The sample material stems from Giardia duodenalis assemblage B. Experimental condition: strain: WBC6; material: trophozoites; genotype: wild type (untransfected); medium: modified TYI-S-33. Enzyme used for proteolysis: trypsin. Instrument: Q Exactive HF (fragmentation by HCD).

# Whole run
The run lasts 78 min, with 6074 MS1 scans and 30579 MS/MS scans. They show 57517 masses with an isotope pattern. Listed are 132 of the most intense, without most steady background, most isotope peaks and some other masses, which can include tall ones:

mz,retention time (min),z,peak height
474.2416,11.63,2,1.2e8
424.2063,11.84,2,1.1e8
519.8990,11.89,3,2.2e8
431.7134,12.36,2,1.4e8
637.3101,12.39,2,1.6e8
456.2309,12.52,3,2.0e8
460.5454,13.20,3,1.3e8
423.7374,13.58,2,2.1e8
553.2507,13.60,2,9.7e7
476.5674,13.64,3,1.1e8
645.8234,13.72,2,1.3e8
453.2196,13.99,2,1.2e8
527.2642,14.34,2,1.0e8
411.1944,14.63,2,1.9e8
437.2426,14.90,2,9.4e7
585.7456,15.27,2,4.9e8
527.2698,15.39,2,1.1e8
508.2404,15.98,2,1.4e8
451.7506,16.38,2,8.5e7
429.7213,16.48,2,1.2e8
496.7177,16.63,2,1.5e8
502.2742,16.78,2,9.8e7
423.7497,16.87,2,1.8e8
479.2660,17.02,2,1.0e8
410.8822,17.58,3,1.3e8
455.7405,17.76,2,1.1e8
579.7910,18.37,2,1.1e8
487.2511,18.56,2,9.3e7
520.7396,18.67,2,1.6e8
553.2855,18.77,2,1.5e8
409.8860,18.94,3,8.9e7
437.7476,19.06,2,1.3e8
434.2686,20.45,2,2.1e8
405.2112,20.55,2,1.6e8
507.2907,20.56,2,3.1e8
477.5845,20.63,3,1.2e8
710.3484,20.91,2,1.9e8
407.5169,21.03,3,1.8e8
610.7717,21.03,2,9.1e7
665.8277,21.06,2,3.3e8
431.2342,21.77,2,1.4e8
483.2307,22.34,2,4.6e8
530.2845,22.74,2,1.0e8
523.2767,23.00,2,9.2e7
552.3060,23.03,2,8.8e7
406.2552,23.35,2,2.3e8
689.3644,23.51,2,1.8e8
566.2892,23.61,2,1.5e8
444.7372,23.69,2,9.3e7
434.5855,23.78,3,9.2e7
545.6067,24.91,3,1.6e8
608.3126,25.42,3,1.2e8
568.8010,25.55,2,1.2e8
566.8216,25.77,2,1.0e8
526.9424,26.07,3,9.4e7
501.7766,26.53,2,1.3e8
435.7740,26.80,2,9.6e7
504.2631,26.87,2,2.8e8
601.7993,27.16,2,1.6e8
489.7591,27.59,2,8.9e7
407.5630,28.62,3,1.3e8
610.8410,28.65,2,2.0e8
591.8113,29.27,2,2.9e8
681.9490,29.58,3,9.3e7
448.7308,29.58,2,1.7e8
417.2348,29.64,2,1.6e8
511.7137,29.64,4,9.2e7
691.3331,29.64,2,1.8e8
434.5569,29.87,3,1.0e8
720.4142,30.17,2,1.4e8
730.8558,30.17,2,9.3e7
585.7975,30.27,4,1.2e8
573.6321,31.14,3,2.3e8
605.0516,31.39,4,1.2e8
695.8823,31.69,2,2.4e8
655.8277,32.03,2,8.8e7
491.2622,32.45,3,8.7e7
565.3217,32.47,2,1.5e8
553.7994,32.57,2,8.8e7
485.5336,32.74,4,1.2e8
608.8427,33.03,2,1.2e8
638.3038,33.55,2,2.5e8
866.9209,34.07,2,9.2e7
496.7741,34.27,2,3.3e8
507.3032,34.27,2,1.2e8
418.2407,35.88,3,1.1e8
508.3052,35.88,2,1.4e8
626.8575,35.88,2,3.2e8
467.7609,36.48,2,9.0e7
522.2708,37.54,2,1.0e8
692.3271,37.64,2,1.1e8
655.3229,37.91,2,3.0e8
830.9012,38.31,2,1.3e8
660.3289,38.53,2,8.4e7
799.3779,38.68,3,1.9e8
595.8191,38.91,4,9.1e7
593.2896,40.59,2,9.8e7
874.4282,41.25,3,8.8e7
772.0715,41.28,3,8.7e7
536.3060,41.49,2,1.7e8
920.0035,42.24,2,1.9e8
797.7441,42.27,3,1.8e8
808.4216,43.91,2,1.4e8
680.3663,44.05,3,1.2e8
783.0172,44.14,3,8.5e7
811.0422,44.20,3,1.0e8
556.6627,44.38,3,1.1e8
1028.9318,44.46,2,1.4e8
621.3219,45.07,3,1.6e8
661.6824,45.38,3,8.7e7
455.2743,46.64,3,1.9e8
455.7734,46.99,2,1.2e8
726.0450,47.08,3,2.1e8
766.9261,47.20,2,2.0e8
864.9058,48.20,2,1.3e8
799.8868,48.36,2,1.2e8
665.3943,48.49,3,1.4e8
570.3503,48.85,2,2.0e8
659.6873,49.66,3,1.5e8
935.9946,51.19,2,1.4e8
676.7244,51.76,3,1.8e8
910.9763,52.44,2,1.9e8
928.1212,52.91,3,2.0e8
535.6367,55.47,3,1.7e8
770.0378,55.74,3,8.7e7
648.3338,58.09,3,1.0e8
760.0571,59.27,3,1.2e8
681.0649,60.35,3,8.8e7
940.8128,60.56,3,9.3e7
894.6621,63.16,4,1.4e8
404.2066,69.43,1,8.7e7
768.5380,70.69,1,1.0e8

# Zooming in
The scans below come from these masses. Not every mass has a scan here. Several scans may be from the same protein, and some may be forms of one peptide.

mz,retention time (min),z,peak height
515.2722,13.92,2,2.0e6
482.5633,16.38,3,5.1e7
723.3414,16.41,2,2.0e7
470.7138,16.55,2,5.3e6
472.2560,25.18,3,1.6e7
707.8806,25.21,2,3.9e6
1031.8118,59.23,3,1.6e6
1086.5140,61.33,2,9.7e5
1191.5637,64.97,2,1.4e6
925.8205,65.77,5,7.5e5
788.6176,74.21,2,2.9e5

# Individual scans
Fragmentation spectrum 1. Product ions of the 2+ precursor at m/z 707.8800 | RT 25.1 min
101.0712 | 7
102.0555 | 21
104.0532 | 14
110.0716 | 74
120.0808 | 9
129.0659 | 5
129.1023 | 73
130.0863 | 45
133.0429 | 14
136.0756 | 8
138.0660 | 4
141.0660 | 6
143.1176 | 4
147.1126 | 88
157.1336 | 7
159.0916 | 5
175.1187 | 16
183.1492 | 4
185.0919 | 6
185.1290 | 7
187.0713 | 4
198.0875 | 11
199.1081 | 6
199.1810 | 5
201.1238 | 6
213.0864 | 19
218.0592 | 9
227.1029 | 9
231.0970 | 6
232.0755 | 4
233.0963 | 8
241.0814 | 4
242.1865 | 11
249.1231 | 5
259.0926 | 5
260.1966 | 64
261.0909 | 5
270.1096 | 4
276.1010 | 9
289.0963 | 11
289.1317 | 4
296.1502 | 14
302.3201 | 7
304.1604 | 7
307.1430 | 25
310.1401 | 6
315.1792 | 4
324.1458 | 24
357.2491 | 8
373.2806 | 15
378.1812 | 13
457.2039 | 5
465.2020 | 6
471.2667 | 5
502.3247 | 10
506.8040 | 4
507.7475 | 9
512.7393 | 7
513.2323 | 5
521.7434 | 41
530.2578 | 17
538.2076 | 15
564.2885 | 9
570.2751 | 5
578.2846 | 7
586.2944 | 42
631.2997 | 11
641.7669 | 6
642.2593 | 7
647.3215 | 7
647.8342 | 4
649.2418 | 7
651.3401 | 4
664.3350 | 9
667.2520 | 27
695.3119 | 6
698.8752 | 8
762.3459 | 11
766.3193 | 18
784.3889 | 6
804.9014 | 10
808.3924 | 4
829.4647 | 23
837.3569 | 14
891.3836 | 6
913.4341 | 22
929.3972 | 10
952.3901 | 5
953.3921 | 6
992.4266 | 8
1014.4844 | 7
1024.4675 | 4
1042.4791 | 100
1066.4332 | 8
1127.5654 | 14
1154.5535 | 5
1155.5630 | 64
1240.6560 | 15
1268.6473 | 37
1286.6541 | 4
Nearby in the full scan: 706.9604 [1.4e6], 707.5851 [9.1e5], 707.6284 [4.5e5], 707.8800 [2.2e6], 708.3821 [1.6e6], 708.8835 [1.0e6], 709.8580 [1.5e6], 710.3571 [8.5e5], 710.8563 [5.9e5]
Peaks accounted for: y1 147.1126; y2 260.1966; y3 373.2806; y4 502.3247; y7 829.4647; y11++ 651.3401; b2 201.1238; b4 471.2667; b5 586.2944; b7 784.3889; b8 913.4341; b9 1042.4791; b9++ 521.7434; b10 1155.5630; b10++ 578.2846; b11 1268.6473; y1-H2O 129.1023; y1-NH3 130.0863; y2-H2O 242.1865; b9-H2O 1024.4675; b9-H2O++ 512.7393; b9-NH3++ 513.2323; a9 1014.4844; a10 1127.5654; a11 1240.6560; parent-H2O++ 698.8752; int DP-CO 185.0919; int PT 199.1081; int DP 213.0864; int TE 231.0970; int EE-H2O 241.0814; int EE 259.0926; int PTEEI 570.2751; immonium E 102.0555
Interpretation: ISNRDPTEEILK
Probability correct: 0.99
Competing matches: none

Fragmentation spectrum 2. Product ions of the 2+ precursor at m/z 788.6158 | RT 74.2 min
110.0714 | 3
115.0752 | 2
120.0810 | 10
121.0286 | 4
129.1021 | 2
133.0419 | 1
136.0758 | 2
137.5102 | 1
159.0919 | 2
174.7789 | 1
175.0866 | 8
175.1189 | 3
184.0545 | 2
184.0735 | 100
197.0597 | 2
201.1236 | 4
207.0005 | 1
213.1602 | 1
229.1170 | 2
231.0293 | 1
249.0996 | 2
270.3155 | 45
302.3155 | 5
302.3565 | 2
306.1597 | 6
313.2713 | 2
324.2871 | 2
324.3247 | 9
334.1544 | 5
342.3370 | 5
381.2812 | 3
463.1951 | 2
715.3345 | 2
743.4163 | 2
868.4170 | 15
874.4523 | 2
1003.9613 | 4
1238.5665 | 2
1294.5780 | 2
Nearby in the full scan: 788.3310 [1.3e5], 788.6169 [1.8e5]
Peaks accounted for: none
Interpretation: none found

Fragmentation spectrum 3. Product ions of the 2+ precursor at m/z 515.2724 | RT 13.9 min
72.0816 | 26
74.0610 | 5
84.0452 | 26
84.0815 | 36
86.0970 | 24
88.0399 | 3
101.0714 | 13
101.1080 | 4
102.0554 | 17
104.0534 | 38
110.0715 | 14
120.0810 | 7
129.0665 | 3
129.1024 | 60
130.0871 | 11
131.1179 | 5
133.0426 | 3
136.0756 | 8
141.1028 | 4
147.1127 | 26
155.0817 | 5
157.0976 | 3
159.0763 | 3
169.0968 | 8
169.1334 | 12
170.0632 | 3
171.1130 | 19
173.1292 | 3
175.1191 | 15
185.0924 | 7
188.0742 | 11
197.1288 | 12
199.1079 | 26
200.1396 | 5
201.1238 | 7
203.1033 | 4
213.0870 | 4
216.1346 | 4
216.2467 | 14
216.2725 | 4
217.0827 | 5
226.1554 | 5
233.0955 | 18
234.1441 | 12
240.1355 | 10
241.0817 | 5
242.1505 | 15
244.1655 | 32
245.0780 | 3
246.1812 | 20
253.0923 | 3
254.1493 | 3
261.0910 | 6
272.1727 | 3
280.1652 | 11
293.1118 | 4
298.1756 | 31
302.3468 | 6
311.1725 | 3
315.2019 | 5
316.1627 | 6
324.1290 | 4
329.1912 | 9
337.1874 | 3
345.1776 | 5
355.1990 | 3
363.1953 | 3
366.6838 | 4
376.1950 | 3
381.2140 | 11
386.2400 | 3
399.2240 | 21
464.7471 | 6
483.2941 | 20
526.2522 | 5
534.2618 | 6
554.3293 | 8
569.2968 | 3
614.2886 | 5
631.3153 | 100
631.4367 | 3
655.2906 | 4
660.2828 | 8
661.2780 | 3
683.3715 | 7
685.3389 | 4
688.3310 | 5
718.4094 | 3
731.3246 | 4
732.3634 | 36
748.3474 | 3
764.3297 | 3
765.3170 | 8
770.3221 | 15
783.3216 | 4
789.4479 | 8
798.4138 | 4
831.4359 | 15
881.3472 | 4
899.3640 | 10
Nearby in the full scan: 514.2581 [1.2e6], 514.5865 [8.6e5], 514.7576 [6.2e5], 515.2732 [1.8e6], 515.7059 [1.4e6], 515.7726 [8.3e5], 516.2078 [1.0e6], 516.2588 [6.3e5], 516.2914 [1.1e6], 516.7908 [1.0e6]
Peaks accounted for: y1 175.1191; y4 376.1950; y6 534.2618; y7 631.3153; y7++ 316.1627; y8 732.3634; y8++ 366.6838; y9 831.4359; y10++ 464.7471; b2 199.1079; b3 298.1756; b4 399.2240; y7-NH3 614.2886; b3-H2O 280.1652; b4-H2O 381.2140; a1 74.0610; a2 171.1130; int VTPG 355.1990; immonium V 72.0816
Interpretation: TPVTPGTGSGR
Probability correct: 0.99
Competing matches: none
Apparently also in the isolation window: AKSEEDAQEAPAAPK, 3+, precursor 514.59. Ions: y1 147.1127; b2 200.1396; y2 244.1655; y3 315.2019; y4 386.2400; y5 483.2941; y6 554.3293; b6 660.2828; y7 683.3715; b7 731.3246

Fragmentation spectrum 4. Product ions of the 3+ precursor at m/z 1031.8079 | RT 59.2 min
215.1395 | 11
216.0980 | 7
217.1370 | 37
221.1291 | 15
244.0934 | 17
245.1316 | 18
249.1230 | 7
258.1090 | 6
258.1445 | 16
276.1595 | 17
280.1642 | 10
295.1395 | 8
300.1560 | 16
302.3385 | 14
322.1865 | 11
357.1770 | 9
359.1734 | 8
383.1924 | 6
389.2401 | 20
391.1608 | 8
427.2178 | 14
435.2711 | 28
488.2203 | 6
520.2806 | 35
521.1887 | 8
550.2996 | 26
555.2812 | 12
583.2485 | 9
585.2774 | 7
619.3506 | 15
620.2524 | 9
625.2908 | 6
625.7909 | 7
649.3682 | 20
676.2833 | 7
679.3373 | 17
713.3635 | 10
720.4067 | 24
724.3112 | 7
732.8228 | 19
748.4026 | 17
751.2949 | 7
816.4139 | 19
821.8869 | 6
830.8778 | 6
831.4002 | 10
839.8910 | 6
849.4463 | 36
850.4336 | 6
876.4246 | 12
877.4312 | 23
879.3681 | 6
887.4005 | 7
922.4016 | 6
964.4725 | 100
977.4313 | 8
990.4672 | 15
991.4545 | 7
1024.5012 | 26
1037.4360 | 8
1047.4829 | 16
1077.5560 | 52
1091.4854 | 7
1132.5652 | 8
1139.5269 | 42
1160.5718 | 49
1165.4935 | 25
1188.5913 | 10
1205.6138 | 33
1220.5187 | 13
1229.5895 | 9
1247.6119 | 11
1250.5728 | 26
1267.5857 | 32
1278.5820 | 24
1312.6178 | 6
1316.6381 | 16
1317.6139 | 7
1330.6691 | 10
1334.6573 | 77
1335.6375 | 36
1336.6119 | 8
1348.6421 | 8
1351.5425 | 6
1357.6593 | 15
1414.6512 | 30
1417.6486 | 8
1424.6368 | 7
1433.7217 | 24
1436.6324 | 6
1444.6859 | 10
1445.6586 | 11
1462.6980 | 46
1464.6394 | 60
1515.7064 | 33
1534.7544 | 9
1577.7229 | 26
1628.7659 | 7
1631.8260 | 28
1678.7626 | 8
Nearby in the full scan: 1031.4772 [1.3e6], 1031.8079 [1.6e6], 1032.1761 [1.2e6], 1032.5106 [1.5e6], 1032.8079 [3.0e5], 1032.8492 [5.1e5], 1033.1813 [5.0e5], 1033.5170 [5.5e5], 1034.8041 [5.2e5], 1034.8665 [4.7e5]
Peaks accounted for: y2 276.1595; y3 389.2401; y4 520.2806; y5 619.3506; y6 748.4026; y7 877.4312; y8 1024.5012; y9 1139.5269; y10 1267.5857; y11 1414.6512; y12 1515.7064; y13 1628.7659; y16++ 964.4725; y23++ 1424.6368; b2 245.1316; b3 359.1734; b4 488.2203; b7 922.4016; b8 1037.4360; b9 1165.4935; b9++ 583.2485; b10 1278.5820; b12 1464.6394; b12++ 732.8228; b13 1577.7229; b14 1678.7626; b14++ 839.8910; y2-H2O 258.1445; y10-NH3 1250.5728; y10-H2O++ 625.2908; y10-NH3++ 625.7909; b12-NH3++ 724.3112; b14-H2O++ 830.8778; a2 217.1370; int IT 215.1395; int NE-CO 216.0980; int TF-CO 221.1291; int NE 244.0934; int TF 249.1230; int LGE 300.1560; int DQL 357.1770; int FQD 391.1608; int DFEE 521.1887
Interpretation: IMNEYDRDQLGEITFQDFEEVMIEK at M+1
Probability correct: 0.99
Competing matches: none

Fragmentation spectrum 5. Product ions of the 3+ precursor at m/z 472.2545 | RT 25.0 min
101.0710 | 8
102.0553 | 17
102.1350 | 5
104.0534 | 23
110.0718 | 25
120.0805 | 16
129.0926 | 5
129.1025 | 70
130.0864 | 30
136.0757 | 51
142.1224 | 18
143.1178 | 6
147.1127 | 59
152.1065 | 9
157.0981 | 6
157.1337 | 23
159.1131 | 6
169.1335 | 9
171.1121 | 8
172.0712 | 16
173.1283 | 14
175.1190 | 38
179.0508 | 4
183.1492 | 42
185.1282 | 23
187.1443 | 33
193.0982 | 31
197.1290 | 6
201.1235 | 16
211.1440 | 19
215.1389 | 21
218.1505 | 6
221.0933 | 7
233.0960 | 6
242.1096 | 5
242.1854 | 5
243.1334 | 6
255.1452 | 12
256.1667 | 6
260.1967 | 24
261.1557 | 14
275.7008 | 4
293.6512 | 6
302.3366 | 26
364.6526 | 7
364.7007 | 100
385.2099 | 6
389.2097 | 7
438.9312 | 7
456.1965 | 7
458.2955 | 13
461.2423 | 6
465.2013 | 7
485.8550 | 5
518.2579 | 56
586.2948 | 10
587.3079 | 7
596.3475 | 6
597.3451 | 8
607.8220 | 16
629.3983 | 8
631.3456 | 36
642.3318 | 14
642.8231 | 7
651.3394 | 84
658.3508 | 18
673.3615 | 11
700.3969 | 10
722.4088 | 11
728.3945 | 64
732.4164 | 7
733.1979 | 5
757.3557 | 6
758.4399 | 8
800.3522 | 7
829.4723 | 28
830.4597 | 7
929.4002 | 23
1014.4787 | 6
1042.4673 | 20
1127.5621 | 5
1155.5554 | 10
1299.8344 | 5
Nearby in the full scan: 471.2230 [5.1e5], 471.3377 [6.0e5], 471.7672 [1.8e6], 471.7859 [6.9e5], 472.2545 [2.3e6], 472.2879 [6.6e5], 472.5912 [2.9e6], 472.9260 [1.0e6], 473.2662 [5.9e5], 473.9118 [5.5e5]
The same neutral mass as scan 1, in a different charge state and at about the same time. Recurring here: scan 1's b2, b5, b10, y1, y2, y7 and y11++.
Peaks accounted for: y1 147.1127; y2 260.1967; y3++ 187.1443; y6 732.4164; y7 829.4723; y10++ 607.8220; y11++ 651.3394; b2 201.1235; b5 586.2948; b5++ 293.6512; b10 1155.5554; y1-H2O 129.1025; y1-NH3 130.0864; y2-H2O 242.1854; y11-H2O++ 642.3318; y11-NH3++ 642.8231; a2 173.1283; immonium E 102.0553
Interpretation: ISNRDPTEEILK
Probability correct: 0.99
Competing matches: none

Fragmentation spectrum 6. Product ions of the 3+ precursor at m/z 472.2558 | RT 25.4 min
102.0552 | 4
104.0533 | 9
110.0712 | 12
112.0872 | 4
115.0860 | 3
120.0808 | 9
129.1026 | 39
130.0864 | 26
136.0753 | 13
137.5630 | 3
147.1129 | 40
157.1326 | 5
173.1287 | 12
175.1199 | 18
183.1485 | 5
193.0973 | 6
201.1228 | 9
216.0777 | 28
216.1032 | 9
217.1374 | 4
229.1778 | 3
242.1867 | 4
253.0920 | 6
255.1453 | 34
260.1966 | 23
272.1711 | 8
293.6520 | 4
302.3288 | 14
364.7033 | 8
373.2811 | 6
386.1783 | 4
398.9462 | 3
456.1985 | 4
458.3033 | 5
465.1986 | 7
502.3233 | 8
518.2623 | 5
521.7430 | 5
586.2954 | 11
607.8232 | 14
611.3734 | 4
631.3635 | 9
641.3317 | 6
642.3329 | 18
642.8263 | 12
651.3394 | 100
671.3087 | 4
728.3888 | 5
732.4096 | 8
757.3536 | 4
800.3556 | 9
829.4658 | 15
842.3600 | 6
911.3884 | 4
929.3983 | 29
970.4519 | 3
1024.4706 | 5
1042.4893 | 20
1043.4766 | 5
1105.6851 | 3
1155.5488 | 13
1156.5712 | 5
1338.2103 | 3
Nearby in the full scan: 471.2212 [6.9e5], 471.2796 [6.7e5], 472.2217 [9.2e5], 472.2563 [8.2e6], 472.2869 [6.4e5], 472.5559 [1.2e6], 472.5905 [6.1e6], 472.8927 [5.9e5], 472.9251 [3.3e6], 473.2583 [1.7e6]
The same neutral mass as scan 1, in a different charge state and at about the same time. Recurring here: that scan's b9++, b10, y1, y2, y3, y4, y7 and y11++.
Peaks accounted for: y1 147.1129; y2 260.1966; y3 373.2811; y4 502.3233; y5 631.3635; y6 732.4096; y7 829.4658; y10++ 607.8232; y11++ 651.3394; b2 201.1228; b5 586.2954; b5++ 293.6520; b9 1042.4893; b9++ 521.7430; b10 1155.5488; y1-H2O 129.1026; y1-NH3 130.0864; y2-H2O 242.1867; y11-H2O++ 642.3329; y11-NH3++ 642.8263; b9-H2O 1024.4706; a2 173.1287; int NRD 386.1783; immonium E 102.0552; immonium R-NH3 112.0872
Interpretation: ISNRDPTEEILK
Probability correct: 0.99
Competing matches: none

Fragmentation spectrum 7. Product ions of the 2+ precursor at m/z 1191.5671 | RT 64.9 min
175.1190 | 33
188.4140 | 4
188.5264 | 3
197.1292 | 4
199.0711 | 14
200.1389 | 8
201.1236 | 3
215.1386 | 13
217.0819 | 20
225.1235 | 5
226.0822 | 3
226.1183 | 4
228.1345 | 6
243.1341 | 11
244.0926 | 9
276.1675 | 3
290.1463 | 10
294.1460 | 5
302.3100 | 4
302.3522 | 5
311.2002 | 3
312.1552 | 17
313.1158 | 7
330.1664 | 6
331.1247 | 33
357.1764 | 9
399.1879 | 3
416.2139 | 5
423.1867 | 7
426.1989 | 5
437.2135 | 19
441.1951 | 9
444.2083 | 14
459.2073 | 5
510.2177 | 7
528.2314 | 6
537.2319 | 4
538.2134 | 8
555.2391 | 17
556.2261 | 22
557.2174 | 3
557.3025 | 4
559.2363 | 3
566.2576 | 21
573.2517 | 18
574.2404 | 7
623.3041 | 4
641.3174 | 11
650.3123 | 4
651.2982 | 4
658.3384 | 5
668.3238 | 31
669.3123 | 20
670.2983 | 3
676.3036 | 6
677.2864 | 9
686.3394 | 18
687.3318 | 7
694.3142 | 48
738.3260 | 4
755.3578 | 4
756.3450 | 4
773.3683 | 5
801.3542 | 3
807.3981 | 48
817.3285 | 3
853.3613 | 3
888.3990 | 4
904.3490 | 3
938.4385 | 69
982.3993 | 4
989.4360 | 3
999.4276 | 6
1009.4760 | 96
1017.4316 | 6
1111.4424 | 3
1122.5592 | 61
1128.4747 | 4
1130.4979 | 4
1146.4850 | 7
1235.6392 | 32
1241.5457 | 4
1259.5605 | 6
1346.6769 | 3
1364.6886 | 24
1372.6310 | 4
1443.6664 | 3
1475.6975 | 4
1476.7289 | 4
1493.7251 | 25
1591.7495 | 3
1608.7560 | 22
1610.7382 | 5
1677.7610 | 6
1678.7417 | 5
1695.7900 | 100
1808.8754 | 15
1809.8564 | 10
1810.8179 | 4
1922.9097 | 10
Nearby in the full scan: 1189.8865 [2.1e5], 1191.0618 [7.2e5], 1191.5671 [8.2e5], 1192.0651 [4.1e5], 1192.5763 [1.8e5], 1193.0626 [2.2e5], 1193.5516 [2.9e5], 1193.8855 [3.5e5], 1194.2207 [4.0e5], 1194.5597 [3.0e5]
Peaks accounted for: y1 175.1190; y2 290.1463; y3 437.2135; y4 566.2576; y5 694.3142; y6 807.3981; y7 938.4385; y8 1009.4760; y9 1122.5592; y10 1235.6392; y11 1364.6886; y12 1493.7251; y13 1608.7560; y14 1695.7900; y15 1808.8754; y16 1922.9097; b2 243.1341; b3 330.1664; b4 459.2073; b5 573.2517; b6 686.3394; b7 773.3683; b8 888.3990; b9 1017.4316; b10 1146.4850; b11 1259.5605; b12 1372.6310; b13 1443.6664; y5-H2O 676.3036; y5-NH3 677.2864; y11-H2O 1346.6769; y14-H2O 1677.7610; y14-NH3 1678.7417; b2-H2O 225.1235; b3-H2O 312.1552; b4-H2O 441.1951; b5-H2O 555.2391; b5-NH3 556.2261; b6-H2O 668.3238; b6-NH3 669.3123; b7-H2O 755.3578; b7-NH3 756.3450; b9-H2O 999.4276; b10-H2O 1128.4747; b11-H2O 1241.5457; a2 215.1386; a6 658.3384; a9 989.4360; int SE-H2O 199.0711; int NI-CO 200.1389; int LS 201.1236; int SE 217.0819; int EN-H2O 226.0822; int NI 228.1345; int EN 244.0926; int SEN-H2O 313.1158; int SEN 331.1247; int ENI 357.1764; int LSEN 444.2083
Interpretation: ELSENISDEELLAMIQEFDR at M+1
Probability correct: 0.99
Competing matches: none

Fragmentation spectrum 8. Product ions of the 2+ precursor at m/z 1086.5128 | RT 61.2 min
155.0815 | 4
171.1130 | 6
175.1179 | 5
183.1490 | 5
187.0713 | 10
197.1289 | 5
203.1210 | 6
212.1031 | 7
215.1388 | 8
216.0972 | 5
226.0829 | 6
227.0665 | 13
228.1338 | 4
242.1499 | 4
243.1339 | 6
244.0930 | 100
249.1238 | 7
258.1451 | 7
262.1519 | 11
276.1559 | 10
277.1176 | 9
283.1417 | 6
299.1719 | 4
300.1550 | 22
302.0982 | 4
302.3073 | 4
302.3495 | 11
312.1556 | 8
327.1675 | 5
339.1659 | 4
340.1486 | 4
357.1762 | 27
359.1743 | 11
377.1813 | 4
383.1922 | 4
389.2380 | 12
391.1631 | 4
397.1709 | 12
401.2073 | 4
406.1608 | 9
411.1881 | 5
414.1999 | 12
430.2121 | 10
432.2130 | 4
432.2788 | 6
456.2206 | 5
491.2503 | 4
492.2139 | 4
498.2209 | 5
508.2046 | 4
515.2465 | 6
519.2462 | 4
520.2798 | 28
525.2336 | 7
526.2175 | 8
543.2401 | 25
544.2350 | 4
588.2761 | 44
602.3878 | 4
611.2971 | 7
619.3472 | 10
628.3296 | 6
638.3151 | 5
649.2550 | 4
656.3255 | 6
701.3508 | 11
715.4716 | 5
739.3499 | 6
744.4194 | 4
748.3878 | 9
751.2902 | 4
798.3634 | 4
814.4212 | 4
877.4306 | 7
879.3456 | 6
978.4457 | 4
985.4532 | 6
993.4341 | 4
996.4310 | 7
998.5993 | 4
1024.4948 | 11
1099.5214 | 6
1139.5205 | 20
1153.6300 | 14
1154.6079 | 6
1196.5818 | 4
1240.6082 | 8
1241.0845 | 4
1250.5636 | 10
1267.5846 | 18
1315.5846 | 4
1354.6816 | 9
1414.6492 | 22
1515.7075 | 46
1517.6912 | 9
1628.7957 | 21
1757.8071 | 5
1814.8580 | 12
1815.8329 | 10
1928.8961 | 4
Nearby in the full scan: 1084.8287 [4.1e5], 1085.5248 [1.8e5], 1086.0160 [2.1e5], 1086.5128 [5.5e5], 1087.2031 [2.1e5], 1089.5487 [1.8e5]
Peaks accounted for: y2 276.1559; y3 389.2380; y4 520.2798; y5 619.3472; y6 748.3878; y7 877.4306; y8 1024.4948; y9 1139.5205; y10 1267.5846; y11 1414.6492; y12 1515.7075; y13 1628.7957; y14 1757.8071; y15 1814.8580; b2 244.0930; b3 357.1762; b4 414.1999; b5 543.2401; b6 656.3255; y2-H2O 258.1451; y10-NH3 1250.5636; b2-H2O 226.0829; b2-NH3 227.0665; b3-H2O 339.1659; b3-NH3 340.1486; b4-NH3 397.1709; b5-H2O 525.2336; b5-NH3 526.2175; b6-H2O 638.3151; b7-H2O 739.3499; a2 216.0972; a5 515.2465; a6 628.3296; int LG 171.1130; int GE 187.0713; int IT-H2O 197.1289; int IT 215.1388; int QL 242.1499; int EI 243.1339; int TF 249.1238; int FE 277.1176; int QLG 299.1719; int LGE 300.1550; int TFQ 377.1813; int FQD 391.1631; int FEE 406.1608; int EITF 491.2503
Interpretation: DQLGEITFQDFEEVMIEK at M+1
Probability correct: 0.99
Competing matches: none

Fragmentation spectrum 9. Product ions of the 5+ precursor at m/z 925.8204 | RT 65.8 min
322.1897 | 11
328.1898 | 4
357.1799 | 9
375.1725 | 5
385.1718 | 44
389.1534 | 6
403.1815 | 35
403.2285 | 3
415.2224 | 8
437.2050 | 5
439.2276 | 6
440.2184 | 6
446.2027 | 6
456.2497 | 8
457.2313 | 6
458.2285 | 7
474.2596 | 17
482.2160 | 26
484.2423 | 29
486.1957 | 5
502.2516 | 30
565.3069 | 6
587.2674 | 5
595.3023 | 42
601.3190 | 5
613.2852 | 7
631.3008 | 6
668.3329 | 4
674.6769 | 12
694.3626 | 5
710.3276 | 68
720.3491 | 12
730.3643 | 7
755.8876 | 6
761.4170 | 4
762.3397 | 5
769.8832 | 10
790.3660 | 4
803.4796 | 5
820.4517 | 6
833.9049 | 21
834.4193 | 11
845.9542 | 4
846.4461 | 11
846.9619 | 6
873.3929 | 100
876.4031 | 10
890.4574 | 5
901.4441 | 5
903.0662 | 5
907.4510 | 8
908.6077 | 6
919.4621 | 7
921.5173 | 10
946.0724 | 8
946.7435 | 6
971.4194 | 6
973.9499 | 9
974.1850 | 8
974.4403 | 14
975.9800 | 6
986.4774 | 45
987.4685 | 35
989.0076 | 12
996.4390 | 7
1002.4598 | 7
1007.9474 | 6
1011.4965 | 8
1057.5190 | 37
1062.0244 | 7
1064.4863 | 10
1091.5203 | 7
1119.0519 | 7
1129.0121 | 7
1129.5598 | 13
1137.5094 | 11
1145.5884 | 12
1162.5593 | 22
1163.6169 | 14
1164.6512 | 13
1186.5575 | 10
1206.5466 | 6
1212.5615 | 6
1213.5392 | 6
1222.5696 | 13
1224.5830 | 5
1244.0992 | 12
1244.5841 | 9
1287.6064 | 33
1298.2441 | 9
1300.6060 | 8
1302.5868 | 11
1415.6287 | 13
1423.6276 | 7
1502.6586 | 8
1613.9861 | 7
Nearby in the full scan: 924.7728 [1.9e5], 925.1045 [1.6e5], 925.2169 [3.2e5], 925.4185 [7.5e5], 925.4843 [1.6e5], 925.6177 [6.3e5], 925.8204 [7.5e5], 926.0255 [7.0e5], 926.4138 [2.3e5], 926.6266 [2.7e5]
Peaks accounted for: none
Interpretation: none found

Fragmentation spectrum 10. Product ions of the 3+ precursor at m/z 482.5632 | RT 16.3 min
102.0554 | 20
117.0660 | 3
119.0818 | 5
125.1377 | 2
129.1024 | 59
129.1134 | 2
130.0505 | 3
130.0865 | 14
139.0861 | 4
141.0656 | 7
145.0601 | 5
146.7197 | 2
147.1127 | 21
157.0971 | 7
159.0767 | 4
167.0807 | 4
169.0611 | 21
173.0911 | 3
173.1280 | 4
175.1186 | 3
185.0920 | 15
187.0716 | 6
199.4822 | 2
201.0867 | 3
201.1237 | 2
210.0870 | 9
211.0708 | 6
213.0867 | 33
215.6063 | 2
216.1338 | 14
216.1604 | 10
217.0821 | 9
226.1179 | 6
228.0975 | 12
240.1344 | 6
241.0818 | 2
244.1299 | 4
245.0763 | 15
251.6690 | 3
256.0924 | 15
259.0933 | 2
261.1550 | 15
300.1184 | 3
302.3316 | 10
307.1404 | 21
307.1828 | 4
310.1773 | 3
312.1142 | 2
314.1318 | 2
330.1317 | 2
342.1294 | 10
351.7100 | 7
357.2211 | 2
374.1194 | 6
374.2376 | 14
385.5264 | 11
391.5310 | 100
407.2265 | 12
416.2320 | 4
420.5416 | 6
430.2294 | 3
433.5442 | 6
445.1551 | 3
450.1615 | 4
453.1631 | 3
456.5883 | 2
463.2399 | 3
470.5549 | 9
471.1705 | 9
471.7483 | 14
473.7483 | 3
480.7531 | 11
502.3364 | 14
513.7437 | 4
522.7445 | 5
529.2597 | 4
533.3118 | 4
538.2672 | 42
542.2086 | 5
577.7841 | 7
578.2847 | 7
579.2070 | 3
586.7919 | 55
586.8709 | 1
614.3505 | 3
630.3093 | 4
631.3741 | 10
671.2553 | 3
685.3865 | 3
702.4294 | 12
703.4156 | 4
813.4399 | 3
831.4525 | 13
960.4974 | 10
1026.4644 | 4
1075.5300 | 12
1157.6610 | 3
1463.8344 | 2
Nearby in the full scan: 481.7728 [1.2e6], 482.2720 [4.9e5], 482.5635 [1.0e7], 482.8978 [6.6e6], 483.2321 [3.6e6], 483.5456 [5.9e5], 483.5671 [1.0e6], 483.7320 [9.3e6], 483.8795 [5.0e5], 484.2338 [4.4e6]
Peaks accounted for: y1 147.1127; y2 261.1550; y3 374.2376; y4 502.3364; y4++ 251.6690; y5 631.3741; y6++ 351.7100; y7 831.4525; y7++ 416.2320; y8 960.4974; y8++ 480.7531; y9 1075.5300; y9++ 538.2672; y10++ 586.7919; y10+++ 391.5310; y11++ 630.3093; y11+++ 420.5416; b2 187.0716; y1-H2O 129.1024; y1-NH3 130.0865; y2-NH3 244.1299; y5-NH3 614.3505; y5-H2O++ 307.1828; y6-NH3 685.3865; y7-H2O 813.4399; y7-H2O++ 407.2265; y8-H2O++ 471.7483; y9-H2O++ 529.2597; y10-H2O++ 577.7841; y10-NH3++ 578.2847; b2-H2O 169.0611; b3-H2O 256.0924; a1 102.0554; a2 159.0767; int GS-CO 117.0660; int GS 145.0601; int SP-CO 157.0971; int SP-H2O 167.0807; int EA-CO 173.0911; int SP 185.0920; int EA 201.0867; int PD 213.0867; int DE-CO 217.0821; int EE-H2O 241.0818; int DE 245.0763; int EE 259.0933; int SPD 300.1184; int EEA 330.1317; int PDE 342.1294; int DEE 374.1194; int DEEA 445.1551; int PDEE 471.1705; int PDEEA 542.2086; int PDEEAE 671.2553
Interpretation: EGSPDEEAEKLNK
Probability correct: 0.99
Competing matches: none

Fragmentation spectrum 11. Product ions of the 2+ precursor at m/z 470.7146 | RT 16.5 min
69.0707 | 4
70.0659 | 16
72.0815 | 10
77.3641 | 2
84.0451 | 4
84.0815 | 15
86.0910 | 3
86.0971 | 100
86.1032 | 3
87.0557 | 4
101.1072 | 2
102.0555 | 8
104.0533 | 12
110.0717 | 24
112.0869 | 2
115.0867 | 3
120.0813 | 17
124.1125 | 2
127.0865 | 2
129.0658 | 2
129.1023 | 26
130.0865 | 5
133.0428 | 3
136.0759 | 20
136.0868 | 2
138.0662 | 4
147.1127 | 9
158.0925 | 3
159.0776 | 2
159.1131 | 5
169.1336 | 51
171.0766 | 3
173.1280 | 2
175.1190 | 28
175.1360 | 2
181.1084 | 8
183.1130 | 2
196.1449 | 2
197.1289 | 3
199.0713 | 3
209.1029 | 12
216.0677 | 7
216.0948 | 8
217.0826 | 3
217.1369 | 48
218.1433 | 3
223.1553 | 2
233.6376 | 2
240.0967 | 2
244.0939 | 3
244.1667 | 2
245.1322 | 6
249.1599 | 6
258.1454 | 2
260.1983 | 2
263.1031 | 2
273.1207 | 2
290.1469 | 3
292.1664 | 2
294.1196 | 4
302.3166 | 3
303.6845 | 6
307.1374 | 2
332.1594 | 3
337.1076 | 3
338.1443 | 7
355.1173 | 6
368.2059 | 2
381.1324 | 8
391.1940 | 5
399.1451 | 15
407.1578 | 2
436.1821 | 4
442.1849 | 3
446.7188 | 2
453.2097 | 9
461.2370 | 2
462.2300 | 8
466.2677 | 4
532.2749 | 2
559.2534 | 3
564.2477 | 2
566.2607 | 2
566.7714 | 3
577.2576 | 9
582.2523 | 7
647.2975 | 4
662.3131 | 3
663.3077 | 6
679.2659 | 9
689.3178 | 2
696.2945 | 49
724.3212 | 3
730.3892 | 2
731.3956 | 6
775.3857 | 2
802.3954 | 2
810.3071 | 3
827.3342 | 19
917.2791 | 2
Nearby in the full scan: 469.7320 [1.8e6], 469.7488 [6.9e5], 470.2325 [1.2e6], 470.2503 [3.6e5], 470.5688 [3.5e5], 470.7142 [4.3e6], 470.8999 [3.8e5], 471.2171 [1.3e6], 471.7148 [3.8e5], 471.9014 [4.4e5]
Peaks accounted for: y1 175.1190; y2 290.1469; y3 453.2097; y4 582.2523; y5 696.2945; y6 827.3342; b2 245.1322; y1-NH3 158.0925; y2-NH3 273.1207; y3-NH3 436.1821; y5-NH3 679.2659; y6-NH3 810.3071; a2 217.1369; int NE 244.0939; int NEY 407.1578; immonium E-H2O 84.0451; immonium L/I 86.0971; immonium N 87.0557; immonium E 102.0555; immonium M 104.0533; immonium R-NH3 112.0869; immonium Y 136.0759
Interpretation: IMNEYDR
Probability correct: 0.99
Competing matches: none

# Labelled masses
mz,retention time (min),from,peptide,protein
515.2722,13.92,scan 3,TPVTPGTGSGR,-
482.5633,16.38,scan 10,EGSPDEEAEKLNK,-
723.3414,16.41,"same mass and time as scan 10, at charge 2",EGSPDEEAEKLNK,-
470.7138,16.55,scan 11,IMNEYDR,Caltractin (A0A132NP23)
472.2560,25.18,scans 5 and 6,ISNRDPTEEILK,Caltractin (A0A132NP23)
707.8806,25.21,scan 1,ISNRDPTEEILK,Caltractin (A0A132NP23)
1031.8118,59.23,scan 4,IMNEYDRDQLGEITFQDFEEVMIEK at M+1,Caltractin (A0A132NP23)
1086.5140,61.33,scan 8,DQLGEITFQDFEEVMIEK at M+1,Caltractin (A0A132NP23)
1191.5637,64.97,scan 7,ELSENISDEELLAMIQEFDR at M+1,Caltractin (A0A132NP23)
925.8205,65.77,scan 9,unknown,-
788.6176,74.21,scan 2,unknown,-

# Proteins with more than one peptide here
- Scans 1, 4, 5, 6, 7, 8 and 11: 5 peptides of Caltractin (QR46_4256, A0A132NP23). These scans cover residues 75-111 and 135-154 of its 176 residues.